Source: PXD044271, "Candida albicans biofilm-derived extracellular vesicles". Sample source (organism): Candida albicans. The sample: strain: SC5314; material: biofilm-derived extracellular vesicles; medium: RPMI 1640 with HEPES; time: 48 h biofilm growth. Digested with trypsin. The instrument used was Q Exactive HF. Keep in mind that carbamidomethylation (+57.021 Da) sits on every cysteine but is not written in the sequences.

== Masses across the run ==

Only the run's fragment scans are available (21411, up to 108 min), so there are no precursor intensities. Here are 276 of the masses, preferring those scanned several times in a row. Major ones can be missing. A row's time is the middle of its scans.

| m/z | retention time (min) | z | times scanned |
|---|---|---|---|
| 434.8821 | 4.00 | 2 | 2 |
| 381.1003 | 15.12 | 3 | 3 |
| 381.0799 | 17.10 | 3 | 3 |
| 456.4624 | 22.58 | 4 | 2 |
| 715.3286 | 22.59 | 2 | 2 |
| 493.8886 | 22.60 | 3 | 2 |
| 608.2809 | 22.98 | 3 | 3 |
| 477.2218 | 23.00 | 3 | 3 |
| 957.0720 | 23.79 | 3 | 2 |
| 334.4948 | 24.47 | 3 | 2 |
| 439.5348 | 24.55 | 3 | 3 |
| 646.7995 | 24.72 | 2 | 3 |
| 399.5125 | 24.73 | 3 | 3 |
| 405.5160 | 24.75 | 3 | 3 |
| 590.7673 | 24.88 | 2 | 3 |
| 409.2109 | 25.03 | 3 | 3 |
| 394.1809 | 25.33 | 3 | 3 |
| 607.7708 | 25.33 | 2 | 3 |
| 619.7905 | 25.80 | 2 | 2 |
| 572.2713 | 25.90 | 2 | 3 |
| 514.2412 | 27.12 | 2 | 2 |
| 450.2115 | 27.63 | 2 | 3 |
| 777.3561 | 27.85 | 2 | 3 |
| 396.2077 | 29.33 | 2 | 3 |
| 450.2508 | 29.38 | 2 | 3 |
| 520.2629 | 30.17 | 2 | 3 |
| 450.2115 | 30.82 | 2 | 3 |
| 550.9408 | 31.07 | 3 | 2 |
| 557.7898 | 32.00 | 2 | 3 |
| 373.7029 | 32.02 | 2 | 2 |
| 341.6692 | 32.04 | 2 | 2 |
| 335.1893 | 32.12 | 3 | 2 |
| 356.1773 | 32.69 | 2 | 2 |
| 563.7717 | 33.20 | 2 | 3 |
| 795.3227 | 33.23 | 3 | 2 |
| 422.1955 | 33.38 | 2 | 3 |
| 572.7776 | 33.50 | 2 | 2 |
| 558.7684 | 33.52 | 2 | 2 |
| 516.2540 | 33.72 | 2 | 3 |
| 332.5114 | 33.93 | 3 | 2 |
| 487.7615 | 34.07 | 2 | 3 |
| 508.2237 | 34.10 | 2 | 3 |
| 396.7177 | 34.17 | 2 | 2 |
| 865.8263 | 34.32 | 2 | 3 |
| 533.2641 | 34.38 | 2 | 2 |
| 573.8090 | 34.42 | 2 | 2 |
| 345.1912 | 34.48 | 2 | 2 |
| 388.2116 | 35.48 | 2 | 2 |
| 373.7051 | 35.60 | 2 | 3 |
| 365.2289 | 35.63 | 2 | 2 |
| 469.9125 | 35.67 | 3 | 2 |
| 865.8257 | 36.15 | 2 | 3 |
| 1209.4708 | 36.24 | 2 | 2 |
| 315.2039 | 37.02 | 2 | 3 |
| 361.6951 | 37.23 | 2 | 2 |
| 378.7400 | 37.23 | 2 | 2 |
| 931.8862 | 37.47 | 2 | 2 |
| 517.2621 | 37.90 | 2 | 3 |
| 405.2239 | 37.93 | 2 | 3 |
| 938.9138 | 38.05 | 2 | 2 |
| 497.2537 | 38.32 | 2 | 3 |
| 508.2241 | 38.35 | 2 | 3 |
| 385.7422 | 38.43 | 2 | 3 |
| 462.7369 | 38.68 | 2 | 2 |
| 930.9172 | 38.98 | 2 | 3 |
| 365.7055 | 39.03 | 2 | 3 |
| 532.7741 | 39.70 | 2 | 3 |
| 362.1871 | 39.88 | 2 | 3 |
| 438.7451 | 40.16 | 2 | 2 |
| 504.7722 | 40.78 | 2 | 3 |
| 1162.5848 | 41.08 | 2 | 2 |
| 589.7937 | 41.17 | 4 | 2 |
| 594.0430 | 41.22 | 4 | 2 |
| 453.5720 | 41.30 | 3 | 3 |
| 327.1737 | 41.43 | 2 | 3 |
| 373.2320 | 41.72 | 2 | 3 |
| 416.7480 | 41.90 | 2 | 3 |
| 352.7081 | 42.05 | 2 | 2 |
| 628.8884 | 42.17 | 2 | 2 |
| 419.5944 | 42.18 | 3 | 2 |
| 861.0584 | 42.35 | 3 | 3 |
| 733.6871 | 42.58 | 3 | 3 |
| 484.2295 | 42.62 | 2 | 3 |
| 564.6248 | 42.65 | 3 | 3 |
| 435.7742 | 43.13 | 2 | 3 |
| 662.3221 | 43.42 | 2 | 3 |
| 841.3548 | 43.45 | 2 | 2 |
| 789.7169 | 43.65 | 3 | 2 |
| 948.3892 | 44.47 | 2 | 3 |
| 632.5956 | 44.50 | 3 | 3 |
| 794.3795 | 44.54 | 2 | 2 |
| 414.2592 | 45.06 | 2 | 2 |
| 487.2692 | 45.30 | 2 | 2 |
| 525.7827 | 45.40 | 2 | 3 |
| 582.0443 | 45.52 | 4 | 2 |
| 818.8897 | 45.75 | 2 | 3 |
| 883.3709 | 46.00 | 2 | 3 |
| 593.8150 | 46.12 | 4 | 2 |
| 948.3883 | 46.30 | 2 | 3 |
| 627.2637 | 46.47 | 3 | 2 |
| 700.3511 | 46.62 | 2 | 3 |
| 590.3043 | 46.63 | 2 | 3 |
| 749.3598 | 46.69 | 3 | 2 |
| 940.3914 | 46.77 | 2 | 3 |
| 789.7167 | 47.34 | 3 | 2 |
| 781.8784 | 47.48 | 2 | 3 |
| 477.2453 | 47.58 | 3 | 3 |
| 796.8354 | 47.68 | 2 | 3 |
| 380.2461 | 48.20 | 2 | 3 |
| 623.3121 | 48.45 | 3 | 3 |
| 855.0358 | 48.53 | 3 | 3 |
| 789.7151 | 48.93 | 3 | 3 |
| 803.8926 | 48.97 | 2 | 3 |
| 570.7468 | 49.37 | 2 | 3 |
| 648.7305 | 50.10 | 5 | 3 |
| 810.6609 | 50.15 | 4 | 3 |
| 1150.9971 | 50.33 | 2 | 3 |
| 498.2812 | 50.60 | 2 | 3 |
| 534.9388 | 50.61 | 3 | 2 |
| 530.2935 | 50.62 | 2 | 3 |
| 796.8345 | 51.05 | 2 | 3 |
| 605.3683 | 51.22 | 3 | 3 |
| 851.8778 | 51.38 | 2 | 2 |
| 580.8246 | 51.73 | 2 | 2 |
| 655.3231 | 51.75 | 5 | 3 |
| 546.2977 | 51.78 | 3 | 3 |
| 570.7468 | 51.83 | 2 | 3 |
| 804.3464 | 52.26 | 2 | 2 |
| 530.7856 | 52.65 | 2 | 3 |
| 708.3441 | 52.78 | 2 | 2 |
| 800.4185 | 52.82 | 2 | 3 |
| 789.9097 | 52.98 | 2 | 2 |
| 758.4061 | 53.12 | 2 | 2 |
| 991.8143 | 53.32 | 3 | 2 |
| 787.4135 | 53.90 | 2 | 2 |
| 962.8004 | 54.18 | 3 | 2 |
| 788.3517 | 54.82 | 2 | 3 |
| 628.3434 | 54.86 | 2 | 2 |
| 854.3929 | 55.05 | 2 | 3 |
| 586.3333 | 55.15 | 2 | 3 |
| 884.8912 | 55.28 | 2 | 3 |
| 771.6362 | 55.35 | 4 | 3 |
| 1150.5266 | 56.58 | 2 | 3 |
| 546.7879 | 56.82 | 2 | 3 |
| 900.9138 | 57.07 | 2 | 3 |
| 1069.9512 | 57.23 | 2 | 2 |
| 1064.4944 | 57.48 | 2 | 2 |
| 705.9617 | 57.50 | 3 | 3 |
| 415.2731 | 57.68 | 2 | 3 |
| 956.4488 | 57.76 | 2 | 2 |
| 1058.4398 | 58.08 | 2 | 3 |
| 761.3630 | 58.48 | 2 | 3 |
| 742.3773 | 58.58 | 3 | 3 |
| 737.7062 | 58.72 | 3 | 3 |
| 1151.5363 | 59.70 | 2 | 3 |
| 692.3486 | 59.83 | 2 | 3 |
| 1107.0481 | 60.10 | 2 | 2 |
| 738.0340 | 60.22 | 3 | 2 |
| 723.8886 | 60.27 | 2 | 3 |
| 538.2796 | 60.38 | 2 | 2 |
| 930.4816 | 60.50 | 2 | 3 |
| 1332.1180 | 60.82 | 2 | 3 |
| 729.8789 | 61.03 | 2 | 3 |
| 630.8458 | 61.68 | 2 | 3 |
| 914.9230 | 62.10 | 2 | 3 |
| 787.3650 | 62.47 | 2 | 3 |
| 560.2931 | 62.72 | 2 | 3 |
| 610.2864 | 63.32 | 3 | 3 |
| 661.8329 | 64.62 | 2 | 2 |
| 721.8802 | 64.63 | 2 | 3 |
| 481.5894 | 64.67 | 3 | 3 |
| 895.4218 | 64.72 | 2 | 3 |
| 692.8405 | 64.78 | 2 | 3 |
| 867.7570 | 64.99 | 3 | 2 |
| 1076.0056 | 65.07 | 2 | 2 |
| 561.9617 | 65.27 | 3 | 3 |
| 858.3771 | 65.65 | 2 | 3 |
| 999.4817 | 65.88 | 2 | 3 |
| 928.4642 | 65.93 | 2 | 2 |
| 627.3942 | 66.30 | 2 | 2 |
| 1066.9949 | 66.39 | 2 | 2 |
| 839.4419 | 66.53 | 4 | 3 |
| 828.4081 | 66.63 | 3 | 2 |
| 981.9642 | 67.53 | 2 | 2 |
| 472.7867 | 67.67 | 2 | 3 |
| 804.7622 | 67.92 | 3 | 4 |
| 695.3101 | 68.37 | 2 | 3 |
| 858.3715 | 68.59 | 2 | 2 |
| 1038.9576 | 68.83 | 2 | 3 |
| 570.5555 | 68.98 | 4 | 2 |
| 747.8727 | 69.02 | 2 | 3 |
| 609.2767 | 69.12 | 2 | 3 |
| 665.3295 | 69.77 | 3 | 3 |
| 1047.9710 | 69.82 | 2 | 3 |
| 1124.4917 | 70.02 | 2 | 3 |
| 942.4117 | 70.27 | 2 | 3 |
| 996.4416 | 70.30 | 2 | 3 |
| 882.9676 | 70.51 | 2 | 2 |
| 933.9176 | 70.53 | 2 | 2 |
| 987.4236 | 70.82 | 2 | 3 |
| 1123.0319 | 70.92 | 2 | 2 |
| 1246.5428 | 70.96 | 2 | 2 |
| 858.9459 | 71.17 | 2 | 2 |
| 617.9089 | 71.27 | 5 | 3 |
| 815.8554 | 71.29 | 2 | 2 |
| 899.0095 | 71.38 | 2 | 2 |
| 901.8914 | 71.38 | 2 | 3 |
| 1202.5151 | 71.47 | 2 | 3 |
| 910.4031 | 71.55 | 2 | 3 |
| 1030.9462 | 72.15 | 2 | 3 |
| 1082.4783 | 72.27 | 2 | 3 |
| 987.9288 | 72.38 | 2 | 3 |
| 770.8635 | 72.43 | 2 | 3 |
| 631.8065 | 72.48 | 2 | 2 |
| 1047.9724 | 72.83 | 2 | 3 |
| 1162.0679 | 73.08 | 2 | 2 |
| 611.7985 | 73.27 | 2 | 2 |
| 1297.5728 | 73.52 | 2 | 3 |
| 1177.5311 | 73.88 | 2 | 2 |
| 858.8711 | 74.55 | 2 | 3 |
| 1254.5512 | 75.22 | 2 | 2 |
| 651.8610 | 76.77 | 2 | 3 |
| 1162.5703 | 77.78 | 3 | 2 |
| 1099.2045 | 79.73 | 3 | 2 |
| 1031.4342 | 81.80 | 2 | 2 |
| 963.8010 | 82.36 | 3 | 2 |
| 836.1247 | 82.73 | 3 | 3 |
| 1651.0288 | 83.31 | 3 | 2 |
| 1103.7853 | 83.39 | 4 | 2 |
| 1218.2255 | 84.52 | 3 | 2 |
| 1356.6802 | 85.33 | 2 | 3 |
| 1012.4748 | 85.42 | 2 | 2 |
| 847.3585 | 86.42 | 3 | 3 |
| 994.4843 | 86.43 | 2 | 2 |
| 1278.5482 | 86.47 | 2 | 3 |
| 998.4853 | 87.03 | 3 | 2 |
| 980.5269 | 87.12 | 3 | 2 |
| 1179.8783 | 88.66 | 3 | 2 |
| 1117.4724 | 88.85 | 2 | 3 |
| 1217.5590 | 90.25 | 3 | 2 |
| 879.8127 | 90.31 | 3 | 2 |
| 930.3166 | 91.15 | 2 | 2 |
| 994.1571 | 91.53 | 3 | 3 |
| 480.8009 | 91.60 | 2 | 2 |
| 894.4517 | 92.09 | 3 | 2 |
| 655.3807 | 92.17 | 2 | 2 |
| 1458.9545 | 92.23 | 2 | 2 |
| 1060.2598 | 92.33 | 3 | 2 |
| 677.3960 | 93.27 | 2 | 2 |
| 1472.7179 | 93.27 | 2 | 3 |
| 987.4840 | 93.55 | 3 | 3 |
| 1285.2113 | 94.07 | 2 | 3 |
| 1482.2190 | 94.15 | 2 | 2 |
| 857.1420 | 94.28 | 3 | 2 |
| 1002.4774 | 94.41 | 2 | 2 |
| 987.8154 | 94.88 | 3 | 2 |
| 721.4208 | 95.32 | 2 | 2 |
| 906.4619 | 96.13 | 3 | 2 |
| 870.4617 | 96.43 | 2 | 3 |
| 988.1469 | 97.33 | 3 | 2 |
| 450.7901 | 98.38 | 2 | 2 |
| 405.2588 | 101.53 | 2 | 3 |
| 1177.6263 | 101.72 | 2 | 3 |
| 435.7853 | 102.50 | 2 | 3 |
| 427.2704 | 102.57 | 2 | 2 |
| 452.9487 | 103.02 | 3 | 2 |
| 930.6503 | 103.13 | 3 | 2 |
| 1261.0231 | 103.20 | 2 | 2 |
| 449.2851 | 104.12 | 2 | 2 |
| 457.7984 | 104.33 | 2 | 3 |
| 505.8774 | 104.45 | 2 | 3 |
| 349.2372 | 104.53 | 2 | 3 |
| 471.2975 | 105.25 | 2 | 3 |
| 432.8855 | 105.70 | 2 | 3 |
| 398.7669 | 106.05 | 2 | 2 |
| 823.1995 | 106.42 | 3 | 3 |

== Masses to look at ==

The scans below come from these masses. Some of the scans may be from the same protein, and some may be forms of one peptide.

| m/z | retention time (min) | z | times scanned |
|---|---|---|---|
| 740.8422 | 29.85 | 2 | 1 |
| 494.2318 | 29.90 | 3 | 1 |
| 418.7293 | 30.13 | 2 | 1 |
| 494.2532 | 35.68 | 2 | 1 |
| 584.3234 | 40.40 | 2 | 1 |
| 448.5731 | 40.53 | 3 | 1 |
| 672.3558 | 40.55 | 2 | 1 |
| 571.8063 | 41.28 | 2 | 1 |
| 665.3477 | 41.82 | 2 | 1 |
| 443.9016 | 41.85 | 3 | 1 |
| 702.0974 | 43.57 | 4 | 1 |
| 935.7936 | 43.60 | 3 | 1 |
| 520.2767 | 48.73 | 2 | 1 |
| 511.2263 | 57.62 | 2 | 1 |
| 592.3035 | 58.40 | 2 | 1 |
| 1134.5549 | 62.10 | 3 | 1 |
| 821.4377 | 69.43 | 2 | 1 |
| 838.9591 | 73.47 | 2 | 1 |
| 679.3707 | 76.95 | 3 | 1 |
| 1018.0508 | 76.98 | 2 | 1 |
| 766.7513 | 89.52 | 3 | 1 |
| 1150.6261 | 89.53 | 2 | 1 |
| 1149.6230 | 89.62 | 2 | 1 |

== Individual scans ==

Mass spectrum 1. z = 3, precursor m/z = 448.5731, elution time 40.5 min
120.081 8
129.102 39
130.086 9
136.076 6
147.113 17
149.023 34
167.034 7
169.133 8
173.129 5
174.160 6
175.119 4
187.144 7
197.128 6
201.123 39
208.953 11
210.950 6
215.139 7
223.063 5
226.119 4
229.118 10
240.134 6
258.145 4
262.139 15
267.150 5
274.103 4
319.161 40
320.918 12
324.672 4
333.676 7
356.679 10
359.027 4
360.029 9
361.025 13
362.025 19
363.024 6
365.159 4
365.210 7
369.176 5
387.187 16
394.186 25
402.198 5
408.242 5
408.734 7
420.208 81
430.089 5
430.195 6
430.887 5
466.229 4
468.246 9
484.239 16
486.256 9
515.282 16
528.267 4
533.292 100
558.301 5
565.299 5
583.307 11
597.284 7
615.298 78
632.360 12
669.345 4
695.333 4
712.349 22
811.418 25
Annotated peaks: 533.292: y5+ | 420.208: y4+ | 615.298: b5+ | 319.161: y3+ | 129.102: y1-H2O+ | 201.123: a2+ | 811.418: b7+ | 712.349: b6+ | 147.113: y1+ | 484.239: internal KEEP | 387.187: internal KEE | 515.282: y5-H2O+ | 262.139: y2+ | 632.360: y6+ | 583.307: internal PVLTGD | 229.118: b2+ | 356.679: b6++ | 468.246: b4-H2O+ | 130.086: y1-NH3+ | 486.256: b4+ | 169.133: internal PV-CO | 597.284: b5-H2O+ | 187.144: internal LT-CO | 215.139: internal LT | 365.210: y7++ | 197.128: internal PV | 267.150: y5++ | 369.176: internal KEE-H2O | 402.198: y4-H2O+ | 558.301: y10++ | 274.103: internal TGD | 258.145: y5-H2O++
ID: DIKEEPVLTGDK
Assignment confidence: 0.99

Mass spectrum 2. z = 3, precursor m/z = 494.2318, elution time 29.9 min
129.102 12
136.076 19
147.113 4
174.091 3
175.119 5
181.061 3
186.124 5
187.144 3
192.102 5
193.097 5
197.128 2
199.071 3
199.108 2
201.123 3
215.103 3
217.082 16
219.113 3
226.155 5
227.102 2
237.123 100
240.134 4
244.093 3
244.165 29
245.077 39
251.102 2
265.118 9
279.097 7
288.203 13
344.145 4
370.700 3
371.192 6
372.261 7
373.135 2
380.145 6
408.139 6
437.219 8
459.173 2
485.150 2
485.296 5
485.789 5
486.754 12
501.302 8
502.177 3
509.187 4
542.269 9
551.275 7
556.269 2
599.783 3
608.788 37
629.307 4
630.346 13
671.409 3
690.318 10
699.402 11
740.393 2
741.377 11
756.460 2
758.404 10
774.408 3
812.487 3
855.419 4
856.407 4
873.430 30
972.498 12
Annotated peaks: 237.123: a2+ | 245.077: internal DE | 608.788: y10++ | 873.430: y7+ | 244.165: y2+ | 136.076: imm Y | 217.082: internal DE-CO | 630.346: y5+ | 486.754: y8++ | 129.102: y1-H2O+ | 972.498: y8+ | 741.377: y6-NH3+ | 758.404: y6+ | 690.318: y11++ | 265.118: b2+ | 542.269: y9-H2O++ | 437.219: y7++ | 501.302: y4+ | 372.261: y3+ | 279.097: internal YD | 551.275: y9++ | 408.139: internal YDE | 380.145: b3+ | 371.192: y6-NH3++ | 226.155: y2-H2O+ | 856.407: y7-NH3+ | 855.419: y7-H2O+ | 147.113: y1+ | 344.145: internal DEV | 509.187: b4+ | 244.093: internal DQ | 502.177: internal DQEE | 599.783: y10-H2O++ | 370.700: y6-H2O++ | 215.103: internal VD | 740.393: y6-H2O+ | 373.135: internal DQE | 459.173: internal DEVD | 251.102: internal YD-CO
ID: TYDEVDQEEKPK
Assignment confidence: 0.99

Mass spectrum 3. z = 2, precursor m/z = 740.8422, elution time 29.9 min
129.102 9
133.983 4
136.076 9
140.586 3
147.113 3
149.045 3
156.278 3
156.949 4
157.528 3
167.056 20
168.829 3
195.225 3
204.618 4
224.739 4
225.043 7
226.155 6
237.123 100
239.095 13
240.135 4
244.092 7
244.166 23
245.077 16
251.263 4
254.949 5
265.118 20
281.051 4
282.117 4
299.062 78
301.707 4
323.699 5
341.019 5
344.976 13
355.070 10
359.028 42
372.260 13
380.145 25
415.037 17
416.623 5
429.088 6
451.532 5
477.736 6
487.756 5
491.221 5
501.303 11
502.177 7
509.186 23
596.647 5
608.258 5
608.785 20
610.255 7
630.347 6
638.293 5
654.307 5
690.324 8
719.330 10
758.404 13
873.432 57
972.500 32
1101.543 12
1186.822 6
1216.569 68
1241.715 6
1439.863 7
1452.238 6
Same neutral mass as scan 2, at another charge and at about the same time. Shared peaks include that scan's y3+, y4+, y5+, y6+, y7+, y8+, y10++ and y11++.
Annotated peaks: 237.123: a2+ | 1216.569: y10+ | 873.432: y7+ | 972.500: y8+ | 380.145: b3+ | 509.186: b4+ | 244.166: y2+ | 608.785: y10++ | 265.118: b2+ | 245.077: internal DE | 758.404: y6+ | 372.260: y3+ | 1101.543: y9+ | 501.303: y4+ | 129.102: y1-H2O+ | 136.076: imm Y | 690.324: y11++ | 244.092: internal DQ | 502.177: internal DQEE | 610.255: b10-H2O++ | 226.155: y2-H2O+ | 630.347: y5+ | 608.258: b5+ | 147.113: y1+
ID: TYDEVDQEEKPK
Assignment confidence: 0.99

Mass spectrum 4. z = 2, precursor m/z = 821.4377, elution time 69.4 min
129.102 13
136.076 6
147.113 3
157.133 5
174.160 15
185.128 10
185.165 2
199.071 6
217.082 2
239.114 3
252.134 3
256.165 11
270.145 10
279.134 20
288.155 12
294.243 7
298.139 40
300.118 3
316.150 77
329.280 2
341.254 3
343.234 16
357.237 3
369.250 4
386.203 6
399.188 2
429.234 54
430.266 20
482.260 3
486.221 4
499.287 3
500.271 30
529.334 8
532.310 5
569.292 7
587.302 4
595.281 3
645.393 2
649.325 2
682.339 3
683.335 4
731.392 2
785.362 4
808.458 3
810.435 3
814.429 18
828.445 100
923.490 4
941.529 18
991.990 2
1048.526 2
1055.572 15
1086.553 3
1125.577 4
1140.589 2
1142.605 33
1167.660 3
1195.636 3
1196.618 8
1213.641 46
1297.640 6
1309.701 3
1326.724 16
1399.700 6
Annotated peaks: 828.445: y8+ | 316.150: b3+ | 429.234: b4+ | 1213.641: y12+ | 298.139: b3-H2O+ | 1142.605: y11+ | 500.271: b5+ | 430.266: y4+ | 814.429: b8+ | 941.529: y9+ | 343.234: y3+ | 1326.724: y13+ | 1055.572: y10+ | 129.102: y1-H2O+ | 288.155: a3+ | 185.128: internal IA | 529.334: y5+ | 1196.618: y12-NH3+ | 569.292: b6-H2O+ | 386.203: internal IASN | 199.071: b2-H2O+ | 157.133: internal IA-CO | 683.335: b7-H2O+ | 587.302: b6+ | 486.221: internal PSDVS | 1125.577: y11-NH3+ | 810.435: y8-H2O+ | 1195.636: y12-H2O+ | 147.113: y1+ | 1309.701: y13-NH3+ | 300.118: internal PSD | 482.260: b5-H2O+ | 731.392: y7+ | 217.082: b2+ | 399.188: internal PSDV
ID: (ac)-SSVIASNIPSDVSPVK
Assignment confidence: 0.99

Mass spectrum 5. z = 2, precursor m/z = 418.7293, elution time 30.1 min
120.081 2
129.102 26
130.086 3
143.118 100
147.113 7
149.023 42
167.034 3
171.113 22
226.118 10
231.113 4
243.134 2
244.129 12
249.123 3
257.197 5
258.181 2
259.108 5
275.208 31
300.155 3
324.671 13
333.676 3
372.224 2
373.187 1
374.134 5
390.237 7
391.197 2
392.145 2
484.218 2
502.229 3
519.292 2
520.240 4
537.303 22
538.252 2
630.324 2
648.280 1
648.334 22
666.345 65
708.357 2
Annotated peaks: 143.118: a2+ | 666.345: y5+ | 275.208: y2+ | 129.102: y1-H2O+ | 171.113: b2+ | 648.334: y5-H2O+ | 537.303: y4+ | 324.671: y5-H2O++ | 244.129: internal DK | 147.113: y1+ | 390.237: y3+ | 374.134: internal EFD-H2O | 257.197: y2-H2O+ | 520.240: internal EFDK | 300.155: b3+ | 130.086: y1-NH3+ | 333.676: y5++ | 120.081: imm F | 392.145: internal EFD | 391.197: internal FDK | 519.292: y4-H2O+ | 372.224: y3-H2O+ | 258.181: y2-NH3+ | 243.134: internal IE
ID: GIEFDKK
Assignment confidence: 0.99

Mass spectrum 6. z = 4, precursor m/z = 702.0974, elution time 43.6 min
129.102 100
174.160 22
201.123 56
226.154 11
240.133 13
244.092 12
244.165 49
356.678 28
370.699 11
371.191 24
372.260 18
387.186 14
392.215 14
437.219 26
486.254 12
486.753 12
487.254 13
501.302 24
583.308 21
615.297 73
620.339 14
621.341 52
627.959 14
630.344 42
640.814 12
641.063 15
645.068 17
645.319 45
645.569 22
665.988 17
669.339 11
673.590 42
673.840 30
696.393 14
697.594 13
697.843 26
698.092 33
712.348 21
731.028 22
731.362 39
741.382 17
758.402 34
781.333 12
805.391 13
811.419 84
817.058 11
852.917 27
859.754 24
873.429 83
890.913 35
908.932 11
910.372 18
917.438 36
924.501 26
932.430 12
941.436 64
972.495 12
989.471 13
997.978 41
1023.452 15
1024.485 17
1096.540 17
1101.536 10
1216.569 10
Relative to scan 2, the neutral mass is about 1324.69 Da heavier. Shared peaks include that scan's y3+, y4+, y5+, y6+, y7+, y7++, y8+ and y8++.
Annotated peaks: 129.102: y1-H2O+ | 811.419: b7+ | 873.429: y7+ | 615.297: b5+ | 941.436: y16++ | 201.123: a2+ | 244.165: y2+ | 645.319: y22++++ 13C | 630.344: y5+ | 997.978: y17++ | 731.362: y19+++ 13C | 917.438: b16++ | 890.913: y15++ | 758.402: y6+ | 698.092: prec-NH3++++ 13C | 356.678: b6++ | 852.917: b15++ | 437.219: y7++ | 697.843: prec-NH3++++ | 924.501: b8+ | 859.754: y22+++ | 371.191: y6-NH3++ | 501.302: y4+ | 645.569: y22++++ 13C2 | 731.028: y19+++ | 712.348: b6+ | 583.308: internal PVLTGD | 372.260: y3+ | 645.068: y22++++ | 1024.485: b18++ | 741.382: y6-NH3+ | 627.959: y16+++ | 387.186: internal KEE | 487.254: y8++ 13C | 697.594: prec-H2O++++ | 989.471: y17-NH3++ | 972.495: y8+ | 486.753: y8++ | 486.254: b4+ | 932.430: y16-H2O++ | 244.092: internal DQ | 370.699: y6-H2O++ | 908.932: b16-NH3++ | 817.058: y21+++ | 226.154: y2-H2O+ | 1101.536: y9+ | 1216.569: y10+
ID: DIKEEPVLTGDKTYDEVDQEEKPK
Assignment confidence: 0.99

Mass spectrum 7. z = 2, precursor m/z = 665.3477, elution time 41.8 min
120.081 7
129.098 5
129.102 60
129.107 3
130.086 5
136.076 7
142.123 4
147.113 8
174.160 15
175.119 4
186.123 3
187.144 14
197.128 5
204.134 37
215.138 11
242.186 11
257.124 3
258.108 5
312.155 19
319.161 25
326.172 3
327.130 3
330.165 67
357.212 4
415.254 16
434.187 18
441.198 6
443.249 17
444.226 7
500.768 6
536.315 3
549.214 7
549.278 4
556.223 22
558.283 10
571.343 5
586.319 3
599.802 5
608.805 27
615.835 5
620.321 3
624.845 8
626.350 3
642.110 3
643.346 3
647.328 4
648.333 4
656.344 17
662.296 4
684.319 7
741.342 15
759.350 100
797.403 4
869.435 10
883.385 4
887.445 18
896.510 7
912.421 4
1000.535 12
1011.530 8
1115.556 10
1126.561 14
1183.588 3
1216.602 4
Annotated peaks: 759.350: y7+ | 330.165: b3+ | 129.102: y1-H2O+ | 204.134: y2+ | 608.805: y11++ | 319.161: y3+ | 556.223: internal PLDDN(deam) | 312.155: b3-H2O+ | 434.187: y4+ | 887.445: y8+ | 443.249: b4+ | 656.344: prec-H2O++ | 415.254: a4+ | 741.342: y7-H2O+ | 187.144: a2+ | 1126.561: b10+ | 1000.535: y9+ | 242.186: internal LK | 215.138: b2+ | 1115.556: y10+ | 869.435: y8-H2O+ | 558.283: y10++ | 147.113: y1+ | 1011.530: b9+ | 444.226: y8++ | 549.214: y5+ | 896.510: b8+ | 441.198: internal PLDD | 500.768: y9++ | 571.343: b5+ | 130.086: y1-NH3+ | 599.802: y11-H2O++ | 197.128: b2-H2O+ | 662.296: y6+ | 357.212: internal DLK | 549.278: y10-H2O++ | 1216.602: y11+ | 326.172: internal PLD | 186.123: y2-H2O+ | 1183.588: b11+
ID: ITDLKPLDDN(deam)GK
Assignment confidence: 0.99

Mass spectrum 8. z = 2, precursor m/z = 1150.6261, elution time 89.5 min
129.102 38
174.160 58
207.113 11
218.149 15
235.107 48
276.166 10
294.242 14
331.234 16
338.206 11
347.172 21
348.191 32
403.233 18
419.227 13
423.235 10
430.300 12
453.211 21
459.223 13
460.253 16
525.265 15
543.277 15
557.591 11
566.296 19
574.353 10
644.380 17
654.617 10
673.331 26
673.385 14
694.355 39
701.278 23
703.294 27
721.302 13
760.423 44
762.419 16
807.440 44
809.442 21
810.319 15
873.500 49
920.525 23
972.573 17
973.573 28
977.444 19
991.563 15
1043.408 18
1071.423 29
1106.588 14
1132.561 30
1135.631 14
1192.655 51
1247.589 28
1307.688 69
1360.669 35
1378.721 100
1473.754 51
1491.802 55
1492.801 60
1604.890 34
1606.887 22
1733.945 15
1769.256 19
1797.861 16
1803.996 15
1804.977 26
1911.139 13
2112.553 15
Annotated peaks: 1378.721: y13+ | 1307.688: y12+ | 1492.801: y14+ 13C | 1491.802: y14+ | 1192.655: y11+ | 873.500: y8+ | 235.107: b2+ | 760.423: y7+ | 807.440: b7+ | 694.355: b6+ | 129.102: y1-H2O+ | 1604.890: y15+ | 348.191: b3+ | 973.573: y9+ 13C | 920.525: b8+ | 347.172: internal FAQ | 566.296: b5+ | 403.233: internal AIFA | 972.573: y9+ | 331.234: y3+ | 460.253: internal IFAQ | 218.149: y2+ | 991.563: b9+ | 1803.996: y17+ | 673.385: y6+ | 1106.588: b10+ | 1135.631: y10+ | 430.300: y4+ | 207.113: a2+
ID: YAIFAQLLADGYVISDQVIAK at M+2
Assignment confidence: 0.99

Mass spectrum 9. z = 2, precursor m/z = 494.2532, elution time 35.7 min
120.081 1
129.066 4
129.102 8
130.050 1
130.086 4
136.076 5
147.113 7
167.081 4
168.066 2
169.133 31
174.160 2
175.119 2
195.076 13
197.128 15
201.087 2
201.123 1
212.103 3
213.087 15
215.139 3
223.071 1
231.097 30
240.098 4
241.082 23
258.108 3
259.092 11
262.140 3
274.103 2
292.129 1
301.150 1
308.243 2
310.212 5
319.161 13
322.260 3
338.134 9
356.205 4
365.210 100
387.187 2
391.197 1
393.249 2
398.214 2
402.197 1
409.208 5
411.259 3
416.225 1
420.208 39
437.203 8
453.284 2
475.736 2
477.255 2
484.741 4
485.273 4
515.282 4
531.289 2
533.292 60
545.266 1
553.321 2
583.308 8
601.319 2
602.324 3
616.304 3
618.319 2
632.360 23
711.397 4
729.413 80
Relative to scan 1, this peptide measures about 356.21 Da lighter. Shared peaks include that scan's y1+, y2+, y3+, y4+, y5+, y6+ and y7++. Moved by the same mass: scan 1's b5+ to 259.092 (b2+ here).
Annotated peaks: 365.210: y7++ | 729.413: y7+ | 533.292: y5+ | 420.208: y4+ | 169.133: internal PV-CO | 231.097: a2+ | 632.360: y6+ | 241.082: b2-H2O+ | 197.128: internal PV | 319.161: y3+ | 259.092: b2+ | 338.134: b3-H2O+ | 437.203: b4-H2O+ | 129.102: y1-H2O+ | 583.308: internal PVLTGD | 147.113: y1+ | 310.212: internal PVL | 515.282: y5-H2O+ | 130.086: y1-NH3+ | 356.205: y7-H2O++ | 711.397: y7-H2O+ | 411.259: internal PVLT | 262.140: y2+ | 215.139: internal LT | 387.187: internal LTGD | 274.103: internal TGD | 301.150: y3-H2O+ | 402.197: y4-H2O+
ID: EEPVLTGDK
Assignment confidence: 0.99

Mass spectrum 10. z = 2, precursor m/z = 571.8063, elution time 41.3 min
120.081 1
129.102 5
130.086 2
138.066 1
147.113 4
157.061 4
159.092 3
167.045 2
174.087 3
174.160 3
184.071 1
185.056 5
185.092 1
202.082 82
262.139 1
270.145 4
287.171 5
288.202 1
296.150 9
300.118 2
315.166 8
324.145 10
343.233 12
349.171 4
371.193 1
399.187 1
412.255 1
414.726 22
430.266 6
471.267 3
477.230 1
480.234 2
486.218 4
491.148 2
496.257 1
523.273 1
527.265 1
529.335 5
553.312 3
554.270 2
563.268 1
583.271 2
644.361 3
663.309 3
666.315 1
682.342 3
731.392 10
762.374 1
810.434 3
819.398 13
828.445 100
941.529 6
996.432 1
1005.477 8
Against scan 4, this peptide measures about 499.26 Da lighter. Recurring here: that scan's y1+, y3+, y4+, y5+, y7+, y8+ and y9+. Shifted by that mass: that scan's b8+ to 315.166 (b3+ here).
Annotated peaks: 828.445: y8+ | 202.082: b2+ | 414.726: y8++ | 343.233: y3+ | 731.392: y7+ | 315.166: b3+ | 430.266: y4+ | 941.529: y9+ | 185.056: b2-NH3+ | 129.102: y1-H2O+ | 529.335: y5+ | 287.171: a3+ | 147.113: y1+ | 486.218: internal PSDVS | 810.434: y8-H2O+ | 471.267: y9++ | 174.087: a2+ | 644.361: y6+ | 300.118: internal PSD | 130.086: y1-NH3+ | 583.271: internal PSDVSP | 184.071: b2-H2O+ | 412.255: y4-H2O+ | 185.092: internal PS | 399.187: internal PSDV
ID: SNIPSDVSPVK
Assignment confidence: 0.99

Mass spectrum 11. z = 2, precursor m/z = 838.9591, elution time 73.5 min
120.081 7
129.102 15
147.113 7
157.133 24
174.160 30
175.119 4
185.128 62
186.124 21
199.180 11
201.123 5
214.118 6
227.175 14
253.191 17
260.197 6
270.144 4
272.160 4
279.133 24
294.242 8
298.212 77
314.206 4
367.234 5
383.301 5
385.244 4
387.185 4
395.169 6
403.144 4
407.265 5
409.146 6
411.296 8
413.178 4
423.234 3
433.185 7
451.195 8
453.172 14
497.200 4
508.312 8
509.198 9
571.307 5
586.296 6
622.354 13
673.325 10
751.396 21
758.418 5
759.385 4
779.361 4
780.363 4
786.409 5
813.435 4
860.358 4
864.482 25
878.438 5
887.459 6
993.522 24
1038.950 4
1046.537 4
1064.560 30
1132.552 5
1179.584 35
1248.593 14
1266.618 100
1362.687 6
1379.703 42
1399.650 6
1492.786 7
Annotated peaks: 1266.618: y11+ | 298.212: b3+ | 185.128: b2+ | 1379.703: y12+ | 1179.584: y10+ | 1064.560: y9+ | 864.482: y7+ | 993.522: y8+ | 157.133: a2+ | 751.396: y6+ | 129.102: y1-H2O+ | 227.175: internal LL | 622.354: y5+ | 199.180: internal LL-CO | 508.312: y4+ | 411.296: b4+ | 1492.786: y13+ | 147.113: y1+ | 120.081: imm F | 260.197: y2+ | 1362.687: y12-NH3+ | 407.265: y3+ | 201.123: internal LS | 383.301: a4+ | 387.185: internal LSDA | 314.206: internal LLS | 813.435: b8+ | 403.144: internal SDAE
ID: ALLLSDAELENTFIK
Assignment confidence: 0.99

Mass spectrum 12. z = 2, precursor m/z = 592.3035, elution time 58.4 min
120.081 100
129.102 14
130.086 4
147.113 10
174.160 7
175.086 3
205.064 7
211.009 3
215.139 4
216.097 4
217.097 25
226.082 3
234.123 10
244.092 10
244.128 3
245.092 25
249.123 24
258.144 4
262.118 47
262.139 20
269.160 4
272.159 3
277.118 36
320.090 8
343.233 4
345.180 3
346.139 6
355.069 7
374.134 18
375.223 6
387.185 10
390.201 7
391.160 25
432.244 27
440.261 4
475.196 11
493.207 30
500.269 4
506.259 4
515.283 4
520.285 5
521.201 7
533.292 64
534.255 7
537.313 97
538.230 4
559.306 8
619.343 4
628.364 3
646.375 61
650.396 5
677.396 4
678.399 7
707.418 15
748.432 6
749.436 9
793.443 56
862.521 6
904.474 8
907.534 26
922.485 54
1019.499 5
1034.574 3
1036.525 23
Annotated peaks: 120.081: imm F | 533.292: y5+ | 646.375: y6+ | 793.443: y7+ | 262.118: b2+ | 277.118: internal EF | 432.244: y4+ | 245.092: b2-NH3+ | 391.160: b3+ | 249.123: internal EF-CO | 1036.525: y9+ | 262.139: y2+ | 374.134: b3-NH3+ | 129.102: y1-H2O+ | 387.185: internal TGLD | 234.123: a2+ | 147.113: y1+ | 244.092: internal NE | 521.201: b4-NH3+ | 390.201: internal EFI | 375.223: y3+ | 538.230: b4+ | 515.283: y5-H2O+ | 130.086: y1-NH3+ | 215.139: internal IT | 216.097: internal NE-CO | 258.144: y5-H2O++ | 226.082: internal NE-H2O | 272.159: internal ITG | 244.128: y2-H2O+ | 628.364: y6-H2O+
ID: FNEFITGLDK
Assignment confidence: 0.99

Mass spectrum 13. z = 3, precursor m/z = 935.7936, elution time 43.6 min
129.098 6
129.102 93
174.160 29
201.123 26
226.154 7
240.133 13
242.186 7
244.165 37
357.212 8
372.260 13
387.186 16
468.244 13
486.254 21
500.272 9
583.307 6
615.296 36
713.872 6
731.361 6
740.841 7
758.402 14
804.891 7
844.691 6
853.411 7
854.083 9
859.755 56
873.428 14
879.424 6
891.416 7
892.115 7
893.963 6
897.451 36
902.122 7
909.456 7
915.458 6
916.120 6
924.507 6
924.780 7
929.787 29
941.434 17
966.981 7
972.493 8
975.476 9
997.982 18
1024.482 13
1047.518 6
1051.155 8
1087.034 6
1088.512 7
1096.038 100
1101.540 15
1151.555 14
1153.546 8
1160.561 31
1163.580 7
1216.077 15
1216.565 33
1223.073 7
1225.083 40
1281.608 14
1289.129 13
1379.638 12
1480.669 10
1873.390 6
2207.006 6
The same neutral mass as scan 6, in a different charge state and at about the same time. The peaks in common include that scan's y6+, y7+, y8+, y9+, y10+, y16++, y17++ and y22+++.
Annotated peaks: 1096.038: y19++ | 129.102: y1-H2O+ | 859.755: y22+++ | 1225.083: y21++ | 244.165: y2+ | 615.296: b5+ | 897.451: y23+++ | 1216.565: y10+ | 1160.561: y20++ | 929.787: prec-H2O+++ | 201.123: a2+ | 486.254: b4+ | 997.982: y17++ | 941.434: y16++ | 387.186: internal KEE | 1216.077: y21-H2O++ | 1101.540: y9+ | 758.402: y6+ | 873.428: y7+ | 1151.555: y20-H2O++ | 1281.608: b22++ | 1024.482: b18++ | 1289.129: y22++ | 372.260: y3+ | 468.244: b4-H2O+ | 1379.638: y11+ | 1480.669: y12+ | 500.272: internal IKEE | 357.212: b3+ | 972.493: y8+ | 1088.512: b19++ | 740.841: y12++ | 242.186: internal IK | 804.891: y13++ | 966.981: b17++ | 226.154: y2-H2O+ | 1047.518: y18++ | 924.507: b8+ | 583.307: internal PVLTGD | 1087.034: y19-H2O++ | 713.872: b13++
ID: DIKEEPVLTGDKTYDEVDQEEKPK
Assignment confidence: 0.99

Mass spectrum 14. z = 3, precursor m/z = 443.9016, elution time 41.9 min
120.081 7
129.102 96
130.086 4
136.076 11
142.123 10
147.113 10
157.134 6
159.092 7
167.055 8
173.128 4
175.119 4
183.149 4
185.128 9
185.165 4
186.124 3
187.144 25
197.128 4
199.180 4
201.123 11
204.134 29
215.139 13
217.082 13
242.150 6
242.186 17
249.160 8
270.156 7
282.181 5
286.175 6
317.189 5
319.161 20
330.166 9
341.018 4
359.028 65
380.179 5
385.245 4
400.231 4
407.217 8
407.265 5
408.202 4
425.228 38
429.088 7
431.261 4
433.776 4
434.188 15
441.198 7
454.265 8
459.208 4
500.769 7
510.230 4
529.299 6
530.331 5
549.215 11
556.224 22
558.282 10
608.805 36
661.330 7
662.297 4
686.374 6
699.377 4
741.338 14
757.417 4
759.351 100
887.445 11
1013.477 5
Same neutral mass as scan 7, in a different charge state and at about the same time. Shared peaks include scan 7's y4+, y5+, y6+, y7+, y8+, y9++, y10++ and y11++.
Annotated peaks: 759.351: y7+ | 129.102: y1-H2O+ | 608.805: y11++ | 204.134: y2+ | 187.144: a2+ | 556.224: internal PLDDN(deam) | 319.161: y3+ | 242.186: internal LK | 434.188: y4+ | 741.338: y7-H2O+ | 217.082: internal TD | 215.139: b2+ | 887.445: y8+ | 549.215: y5+ | 558.282: y10++ | 147.113: y1+ | 330.166: b3+ | 454.265: internal DLKP | 500.769: y9++ | 441.198: internal PLDD | 286.175: b5++ | 380.179: y7++ | 130.086: y1-NH3+ | 662.297: y6+ | 197.128: b2-H2O+ | 186.124: y2-H2O+
ID: ITDLKPLDDN(deam)GK
Assignment confidence: 0.99

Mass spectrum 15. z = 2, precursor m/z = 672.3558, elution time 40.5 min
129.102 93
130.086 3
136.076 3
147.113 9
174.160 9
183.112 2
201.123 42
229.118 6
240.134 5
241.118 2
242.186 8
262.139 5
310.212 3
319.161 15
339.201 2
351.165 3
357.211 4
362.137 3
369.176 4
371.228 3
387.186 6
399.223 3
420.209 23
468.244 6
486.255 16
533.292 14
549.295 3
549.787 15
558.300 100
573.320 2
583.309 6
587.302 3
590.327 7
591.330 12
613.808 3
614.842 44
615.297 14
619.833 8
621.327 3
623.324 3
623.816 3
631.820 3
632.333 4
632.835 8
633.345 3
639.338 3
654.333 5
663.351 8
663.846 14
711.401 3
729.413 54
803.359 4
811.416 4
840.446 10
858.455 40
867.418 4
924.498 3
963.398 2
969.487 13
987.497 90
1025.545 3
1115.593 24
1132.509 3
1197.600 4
The same neutral mass as scan 1, in a different charge state and at about the same time. Shared peaks include that scan's b5+, b7+, y1+, y2+, y3+, y4+, y5+ and y10++.
Annotated peaks: 558.300: y10++ | 129.102: y1-H2O+ | 987.497: y9+ | 729.413: y7+ | 614.842: y11++ | 201.123: a2+ | 858.455: y8+ | 1115.593: y10+ | 420.209: y4+ | 486.255: b4+ | 319.161: y3+ | 549.787: y10-NH3++ | 615.297: b5+ | 533.292: y5+ | 663.846: prec-NH3++ | 969.487: y9-H2O+ | 840.446: y8-H2O+ | 147.113: y1+ | 242.186: internal IK | 663.351: prec-H2O++ | 229.118: b2+ | 468.244: b4-H2O+ | 583.309: internal PVLTGD | 387.186: internal KEE | 262.139: y2+ | 811.416: b7+ | 357.211: b3+ | 1197.600: b11+ | 369.176: internal KEE-H2O | 549.295: y10-H2O++ | 711.401: y7-H2O+ | 371.228: internal IKE | 130.086: y1-NH3+ | 1025.545: b9+ | 310.212: internal PVL | 587.302: a5+ | 924.498: b8+ | 339.201: b3-H2O+
ID: DIKEEPVLTGDK
Assignment confidence: 0.99

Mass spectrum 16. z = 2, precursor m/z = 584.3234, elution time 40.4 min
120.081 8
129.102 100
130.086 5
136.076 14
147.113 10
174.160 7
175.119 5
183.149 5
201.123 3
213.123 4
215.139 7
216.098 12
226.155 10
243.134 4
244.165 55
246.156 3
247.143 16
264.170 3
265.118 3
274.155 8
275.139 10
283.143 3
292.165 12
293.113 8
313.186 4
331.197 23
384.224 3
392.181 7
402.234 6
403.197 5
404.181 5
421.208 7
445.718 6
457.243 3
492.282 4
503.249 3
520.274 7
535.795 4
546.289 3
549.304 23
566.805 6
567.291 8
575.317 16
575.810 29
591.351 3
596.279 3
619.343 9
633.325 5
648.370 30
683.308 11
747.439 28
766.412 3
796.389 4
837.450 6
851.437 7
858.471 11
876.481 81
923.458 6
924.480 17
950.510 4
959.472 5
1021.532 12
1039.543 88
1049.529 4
Annotated peaks: 129.102: y1-H2O+ | 1039.543: y9+ | 876.481: y8+ | 244.165: y2+ | 648.370: y6+ | 575.810: prec-NH3++ | 747.439: y7+ | 549.304: y5+ | 331.197: y3+ | 924.480: b8+ | 247.143: internal VF | 575.317: prec-H2O++ | 136.076: imm Y | 1021.532: b9+ | 292.165: b2+ | 858.471: y8-H2O+ | 226.155: y2-H2O+ | 275.139: b2-NH3+ | 147.113: y1+ | 619.343: b5+ | 293.113: internal YE | 120.081: imm F | 274.155: b2-H2O+ | 520.274: b4+ | 421.208: b3+ | 392.181: internal YEV | 402.234: y4+ | 837.450: b7+ | 403.197: b3-H2O+ | 130.086: y1-NH3+ | 404.181: b3-NH3+ | 492.282: a4+ | 313.186: y3-H2O+ | 503.249: b4-NH3+ | 264.170: a2+ | 591.351: a5+ | 766.412: b6+ | 265.118: internal YE-CO | 384.224: y4-H2O+
ID: KYEVVFASPK
Assignment confidence: 0.99

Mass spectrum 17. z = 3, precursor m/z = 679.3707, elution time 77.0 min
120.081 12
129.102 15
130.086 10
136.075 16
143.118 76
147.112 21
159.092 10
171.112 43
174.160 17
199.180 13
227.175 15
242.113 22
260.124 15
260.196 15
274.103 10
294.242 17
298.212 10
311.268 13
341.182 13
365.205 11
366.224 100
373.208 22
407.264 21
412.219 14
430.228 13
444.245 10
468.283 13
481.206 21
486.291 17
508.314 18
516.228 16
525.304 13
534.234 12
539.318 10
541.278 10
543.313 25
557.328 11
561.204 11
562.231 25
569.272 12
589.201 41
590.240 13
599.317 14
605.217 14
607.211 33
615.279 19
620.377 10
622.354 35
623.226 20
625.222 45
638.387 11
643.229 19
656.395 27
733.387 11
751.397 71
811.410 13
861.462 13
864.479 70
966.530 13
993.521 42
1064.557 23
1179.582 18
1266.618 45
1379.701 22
Annotated peaks: 143.118: a2+ | 751.397: y6+ | 864.479: y7+ | 1266.618: y11+ | 171.112: b2+ | 993.521: y8+ | 622.354: y5+ | 656.395: b7+ | 543.313: b6+ | 1064.557: y9+ | 373.208: internal STAL | 242.113: internal STA-H2O | 1379.701: y12+ | 407.264: y3+ | 147.112: y1+ | 1179.582: y10+ | 508.314: y4+ | 227.175: internal LL | 129.102: y1-H2O+ | 260.124: internal STA | 260.196: y2+ | 412.219: b5-H2O+ | 525.304: b6-H2O+ | 341.182: b4-H2O+ | 430.228: b5+ | 199.180: internal LL-CO | 120.081: imm F | 733.387: y6-H2O+ | 638.387: b7-H2O+ | 274.103: internal SDA | 298.212: internal ALL | 130.086: y1-NH3+
ID: AVSTALLLSDAELENTFIK at M+1
Assignment confidence: 0.99

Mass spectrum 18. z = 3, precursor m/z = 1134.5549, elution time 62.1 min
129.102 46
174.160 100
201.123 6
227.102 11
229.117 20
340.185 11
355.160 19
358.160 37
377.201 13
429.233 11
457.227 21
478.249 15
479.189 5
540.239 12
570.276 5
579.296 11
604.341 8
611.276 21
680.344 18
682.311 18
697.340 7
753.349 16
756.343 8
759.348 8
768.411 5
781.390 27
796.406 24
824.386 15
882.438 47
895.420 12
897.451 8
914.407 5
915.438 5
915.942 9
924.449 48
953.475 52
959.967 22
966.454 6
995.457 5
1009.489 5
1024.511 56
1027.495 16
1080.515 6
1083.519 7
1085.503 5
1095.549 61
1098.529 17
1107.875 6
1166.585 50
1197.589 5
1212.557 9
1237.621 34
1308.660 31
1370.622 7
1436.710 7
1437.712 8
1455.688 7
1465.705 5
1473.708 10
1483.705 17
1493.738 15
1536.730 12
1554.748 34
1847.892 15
Annotated peaks: 1095.549: y11+ | 1024.511: y10+ | 953.475: y9+ | 1166.585: y12+ | 924.449: y20++ | 882.438: y8+ | 129.102: y1-H2O+ | 358.160: b3+ | 1554.748: b15+ | 1237.621: y13+ | 1308.660: y14+ | 781.390: y7+ | 796.406: b7+ | 959.967: y21++ | 457.227: b4+ | 229.117: b2+ | 355.160: internal PEQ | 680.344: y6+ | 1483.705: b14+ | 1493.738: y17+ | 1847.892: y20+ | 478.249: y4+ | 377.201: y3+ | 540.239: internal PEQGGA | 1536.730: b15-H2O+ | 227.102: internal PE | 579.296: y5+ | 340.185: internal PEI | 429.233: a4+ | 1212.557: b11+ | 915.942: y20-NH3++ | 1437.712: y16+ 13C | 897.451: b8+ | 1083.519: b10+ | 1436.710: y16+ | 1370.622: b13+ | 201.123: a2+ | 1465.705: b14-H2O+ | 915.438: y20-H2O++ | 768.411: a7+ | 570.276: internal PEITE
ID: VEEVPEITEGETGLAPEQGGAAAAAAATTTTTTEK
Assignment confidence: 0.99

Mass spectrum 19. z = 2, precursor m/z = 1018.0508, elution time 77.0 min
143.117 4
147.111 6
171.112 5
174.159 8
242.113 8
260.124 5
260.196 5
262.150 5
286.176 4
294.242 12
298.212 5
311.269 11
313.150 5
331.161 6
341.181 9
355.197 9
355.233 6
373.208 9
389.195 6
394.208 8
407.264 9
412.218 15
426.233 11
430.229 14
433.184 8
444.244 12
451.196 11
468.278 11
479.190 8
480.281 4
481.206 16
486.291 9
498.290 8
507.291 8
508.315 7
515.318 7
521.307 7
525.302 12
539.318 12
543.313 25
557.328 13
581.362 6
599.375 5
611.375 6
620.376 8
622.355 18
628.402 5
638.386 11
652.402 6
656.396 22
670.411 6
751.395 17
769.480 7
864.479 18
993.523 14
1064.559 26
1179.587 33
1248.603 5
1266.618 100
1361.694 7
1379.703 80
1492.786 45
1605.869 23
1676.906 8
Against scan 11, the neutral mass is about 358.18 Da heavier. Recurring here: scan 11's y6+, y7+, y8+, y9+, y10+, y11+, y12+ and y13+. Shifted by that mass: that scan's b2+ to 543.313 (b6+ here), b3+ to 656.396 (b7+ here), b4+ to 769.480 (b8+ here).
Annotated peaks: 1266.618: y11+ | 1379.703: y12+ | 1492.786: y13+ | 1179.587: y10+ | 1064.559: y9+ | 543.313: b6+ | 1605.869: y14+ | 656.396: b7+ | 622.355: y5+ | 864.479: y7+ | 751.395: y6+ | 412.218: b5-H2O+ | 430.229: b5+ | 993.523: y8+ | 525.302: b6-H2O+ | 638.386: b7-H2O+ | 373.208: internal STAL | 407.264: y3+ | 341.181: b4-H2O+ | 242.113: internal STA-H2O | 1676.906: y15+ | 769.480: b8+ | 508.315: y4+ | 1361.694: y12-H2O+ | 515.318: a6+ | 147.111: y1+ | 171.112: b2+ | 260.124: internal STA | 1248.603: y11-H2O+ | 260.196: y2+ | 628.402: a7+ | 298.212: internal ALL | 143.117: a2+ | 286.176: internal TAL
ID: AVSTALLLSDAELENTFIK
Assignment confidence: 0.99

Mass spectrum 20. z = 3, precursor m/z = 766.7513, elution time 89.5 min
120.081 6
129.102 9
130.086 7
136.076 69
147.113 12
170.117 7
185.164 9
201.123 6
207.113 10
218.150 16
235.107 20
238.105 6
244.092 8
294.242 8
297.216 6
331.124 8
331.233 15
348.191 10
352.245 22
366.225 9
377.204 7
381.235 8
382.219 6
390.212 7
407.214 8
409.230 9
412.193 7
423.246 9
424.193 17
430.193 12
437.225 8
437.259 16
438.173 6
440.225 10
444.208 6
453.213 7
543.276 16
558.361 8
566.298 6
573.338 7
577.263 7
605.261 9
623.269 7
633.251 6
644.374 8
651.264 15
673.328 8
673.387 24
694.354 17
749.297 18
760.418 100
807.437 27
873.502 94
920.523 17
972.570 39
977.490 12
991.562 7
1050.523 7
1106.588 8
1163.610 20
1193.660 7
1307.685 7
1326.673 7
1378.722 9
Annotated peaks: 760.418: y7+ | 873.502: y8+ | 136.076: imm Y | 972.570: y9+ | 807.437: b7+ | 673.387: y6+ | 1163.610: b11+ | 235.107: b2+ | 920.523: b8+ | 694.354: b6+ | 437.259: y8++ | 218.150: y2+ | 331.233: y3+ | 147.113: y1+ | 430.193: internal SDQV | 207.113: a2+ | 348.191: b3+ | 129.102: y1-H2O+ | 1378.722: y13+ | 558.361: y5+ | 244.092: internal DQ | 1106.588: b10+ | 331.124: internal SDQ | 1326.673: b12+ | 991.562: b9+ | 130.086: y1-NH3+ | 1307.685: y12+ | 120.081: imm F | 566.298: b5+ | 444.208: internal ISDQ | 201.123: y2-NH3+
ID: YAIFAQLLADGYVISDQVIAK
Assignment confidence: 0.99

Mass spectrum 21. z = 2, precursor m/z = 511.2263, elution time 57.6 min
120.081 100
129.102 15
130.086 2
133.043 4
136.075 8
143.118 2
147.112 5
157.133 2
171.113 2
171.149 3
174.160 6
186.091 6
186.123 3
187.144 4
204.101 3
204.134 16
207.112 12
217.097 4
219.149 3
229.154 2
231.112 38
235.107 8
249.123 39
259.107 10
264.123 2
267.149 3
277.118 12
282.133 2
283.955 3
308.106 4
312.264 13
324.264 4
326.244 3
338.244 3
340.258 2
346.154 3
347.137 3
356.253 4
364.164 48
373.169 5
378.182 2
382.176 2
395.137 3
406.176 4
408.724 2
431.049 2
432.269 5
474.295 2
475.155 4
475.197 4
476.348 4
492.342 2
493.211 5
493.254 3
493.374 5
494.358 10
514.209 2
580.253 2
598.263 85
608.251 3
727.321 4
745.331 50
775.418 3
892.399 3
Annotated peaks: 120.081: imm F | 598.263: y5+ | 745.331: y6+ | 364.164: y3+ | 249.123: a2+ | 204.134: y2+ | 129.102: y1-H2O+ | 207.112: internal FS-CO | 277.118: b2+ | 259.107: b2-H2O+ | 235.107: internal FS | 373.169: y6++ | 147.112: y1+ | 493.211: b4-H2O+ | 133.043: imm C(cam) | 217.097: internal FS-H2O | 727.321: y6-H2O+ | 308.106: internal FC | 406.176: b3-H2O+ | 395.137: internal SFC | 346.154: y3-H2O+ | 347.137: y3-NH3+ | 892.399: y7+ | 186.123: y2-H2O+ | 580.253: y5-H2O+ | 130.086: y1-NH3+ | 382.176: internal FFS
ID: EFFSFCGK
Assignment confidence: 0.95

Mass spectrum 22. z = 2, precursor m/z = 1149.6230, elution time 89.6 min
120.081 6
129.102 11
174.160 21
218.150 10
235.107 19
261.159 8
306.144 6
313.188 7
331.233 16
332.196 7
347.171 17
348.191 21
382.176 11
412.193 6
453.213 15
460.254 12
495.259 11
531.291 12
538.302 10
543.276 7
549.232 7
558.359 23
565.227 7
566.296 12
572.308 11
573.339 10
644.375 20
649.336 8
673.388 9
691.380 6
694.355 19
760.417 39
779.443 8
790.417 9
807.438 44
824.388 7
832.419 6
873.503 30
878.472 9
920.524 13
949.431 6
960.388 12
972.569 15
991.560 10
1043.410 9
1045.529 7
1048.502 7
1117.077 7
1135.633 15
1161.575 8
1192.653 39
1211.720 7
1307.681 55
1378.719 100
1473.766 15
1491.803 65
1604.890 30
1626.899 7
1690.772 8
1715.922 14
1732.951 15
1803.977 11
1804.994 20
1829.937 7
The same neutral mass as scan 20, at another charge and at about the same time. Recurring here: scan 20's y3+, y5+, y6+, y7+, y8+, y9+, y12+ and y13+.
Annotated peaks: 1378.719: y13+ | 1491.803: y14+ | 1307.681: y12+ | 807.438: b7+ | 1192.653: y11+ | 760.417: y7+ | 873.503: y8+ | 1604.890: y15+ | 558.359: y5+ | 348.191: b3+ | 1804.994: y17+ 13C | 235.107: b2+ | 694.355: b6+ | 347.171: internal FAQ | 331.233: y3+ | 1135.633: y10+ | 972.569: y9+ | 1732.951: y16+ | 1715.922: y16-NH3+ | 920.524: b8+ | 566.296: b5+ | 460.254: internal IFAQ | 129.102: y1-H2O+ | 495.259: b4+ | 1803.977: y17+ | 991.560: b9+ | 218.150: y2+ | 538.302: a5+ | 673.388: y6+ | 790.417: b7-NH3+ | 261.159: internal IF | 779.443: a7+ | 313.188: internal AQL | 332.196: internal AIF | 120.081: imm F
ID: YAIFAQLLADGYVISDQVIAK
Assignment confidence: 0.99

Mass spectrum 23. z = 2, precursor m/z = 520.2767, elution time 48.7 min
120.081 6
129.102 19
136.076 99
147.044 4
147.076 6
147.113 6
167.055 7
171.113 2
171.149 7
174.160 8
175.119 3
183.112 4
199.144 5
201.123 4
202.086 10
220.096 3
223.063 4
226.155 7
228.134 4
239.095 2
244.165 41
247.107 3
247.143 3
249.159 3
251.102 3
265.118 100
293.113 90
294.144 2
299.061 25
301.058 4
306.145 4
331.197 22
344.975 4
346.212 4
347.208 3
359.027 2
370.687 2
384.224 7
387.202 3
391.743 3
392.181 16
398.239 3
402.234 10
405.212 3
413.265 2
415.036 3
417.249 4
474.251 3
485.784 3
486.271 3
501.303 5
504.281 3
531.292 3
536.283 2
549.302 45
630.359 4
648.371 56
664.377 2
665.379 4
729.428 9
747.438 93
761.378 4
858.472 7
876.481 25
Relative to scan 16, the neutral mass is about 128.09 Da lighter. The peaks in common include scan 16's y1+, y2+, y3+, y4+, y5+, y6+, y7+ and y8+. Moved by the same mass: scan 16's b3+ to 293.113 (b2+ here), b4+ to 392.181 (b3+ here).
Annotated peaks: 265.118: a2+ | 136.076: imm Y | 747.438: y7+ | 293.113: b2+ | 648.371: y6+ | 549.302: y5+ | 244.165: y2+ | 876.481: y8+ | 331.197: y3+ | 129.102: y1-H2O+ | 392.181: b3+ | 402.234: y4+ | 729.428: y7-H2O+ | 858.472: y8-H2O+ | 384.224: y4-H2O+ | 226.155: y2-H2O+ | 171.149: internal VV-CO | 120.081: imm F | 147.113: y1+ | 199.144: internal VV | 630.359: y6-H2O+ | 417.249: internal VVFA | 306.145: internal FAS | 346.212: internal VVF | 405.212: internal VFAS | 247.143: internal VF | 531.292: y5-H2O+
ID: YEVVFASPK
Assignment confidence: 0.99

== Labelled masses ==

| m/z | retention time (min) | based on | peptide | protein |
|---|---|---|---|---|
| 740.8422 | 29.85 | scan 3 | TYDEVDQEEKPK | RRM domain-containing protein (A0A8H6BR90) |
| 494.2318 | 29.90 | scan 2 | TYDEVDQEEKPK | RRM domain-containing protein (A0A8H6BR90) |
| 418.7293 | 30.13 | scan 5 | GIEFDKK | RRM domain-containing protein (A0A8H6BR90) |
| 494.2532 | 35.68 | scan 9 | EEPVLTGDK | RRM domain-containing protein (A0A8H6BR90) |
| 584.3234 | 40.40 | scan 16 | KYEVVFASPK | RRM domain-containing protein (A0A8H6BR90) |
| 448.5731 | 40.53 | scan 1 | DIKEEPVLTGDK | RRM domain-containing protein (A0A8H6BR90) |
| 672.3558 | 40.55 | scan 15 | DIKEEPVLTGDK | RRM domain-containing protein (A0A8H6BR90) |
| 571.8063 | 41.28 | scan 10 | SNIPSDVSPVK | RRM domain-containing protein (A0A8H6BR90) |
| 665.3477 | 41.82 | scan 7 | ITDLKPLDDN(deam)GK | RRM domain-containing protein (A0A8H6BR90) |
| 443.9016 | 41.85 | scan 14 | ITDLKPLDDN(deam)GK | RRM domain-containing protein (A0A8H6BR90) |
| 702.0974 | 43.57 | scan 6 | DIKEEPVLTGDKTYDEVDQEEKPK | RRM domain-containing protein (A0A8H6BR90) |
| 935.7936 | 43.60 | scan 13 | DIKEEPVLTGDKTYDEVDQEEKPK | RRM domain-containing protein (A0A8H6BR90) |
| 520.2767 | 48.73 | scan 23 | YEVVFASPK | RRM domain-containing protein (A0A8H6BR90) |
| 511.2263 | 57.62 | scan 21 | EFFSFCGK | RRM domain-containing protein (A0A8H6BR90) |
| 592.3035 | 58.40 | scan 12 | FNEFITGLDK | RRM domain-containing protein (A0A8H6BR90) |
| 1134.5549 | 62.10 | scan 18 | VEEVPEITEGETGLAPEQGGAAAAAAATTTTTTEK | RRM domain-containing protein (A0A8H6BR90) |
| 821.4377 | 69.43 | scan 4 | (ac)-SSVIASNIPSDVSPVK | RRM domain-containing protein (A0A8H6BR90) |
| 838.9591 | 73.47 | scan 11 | ALLLSDAELENTFIK | RRM domain-containing protein (A0A8H6BR90) |
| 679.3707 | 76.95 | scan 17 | AVSTALLLSDAELENTFIK at M+1 | RRM domain-containing protein (A0A8H6BR90) |
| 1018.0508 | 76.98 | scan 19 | AVSTALLLSDAELENTFIK | RRM domain-containing protein (A0A8H6BR90) |
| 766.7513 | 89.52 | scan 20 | YAIFAQLLADGYVISDQVIAK | RRM domain-containing protein (A0A8H6BR90) |
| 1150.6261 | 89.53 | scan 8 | YAIFAQLLADGYVISDQVIAK at M+2 | RRM domain-containing protein (A0A8H6BR90) |
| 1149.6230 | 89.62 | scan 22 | YAIFAQLLADGYVISDQVIAK | RRM domain-containing protein (A0A8H6BR90) |

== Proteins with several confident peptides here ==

- Scans 1, 2, 3, 4, 5, 6, 7, 8, 9, 10, 11, 12, 13, 14, 15, 16, 17, 18, 19, 20, 21, 22 and 23: 16 peptides of RRM domain-containing protein (FOB64_006927, A0A8H6BR90). These scans cover residues 2-17, 20-39, 42-157 and 164-173 of its 274 residues.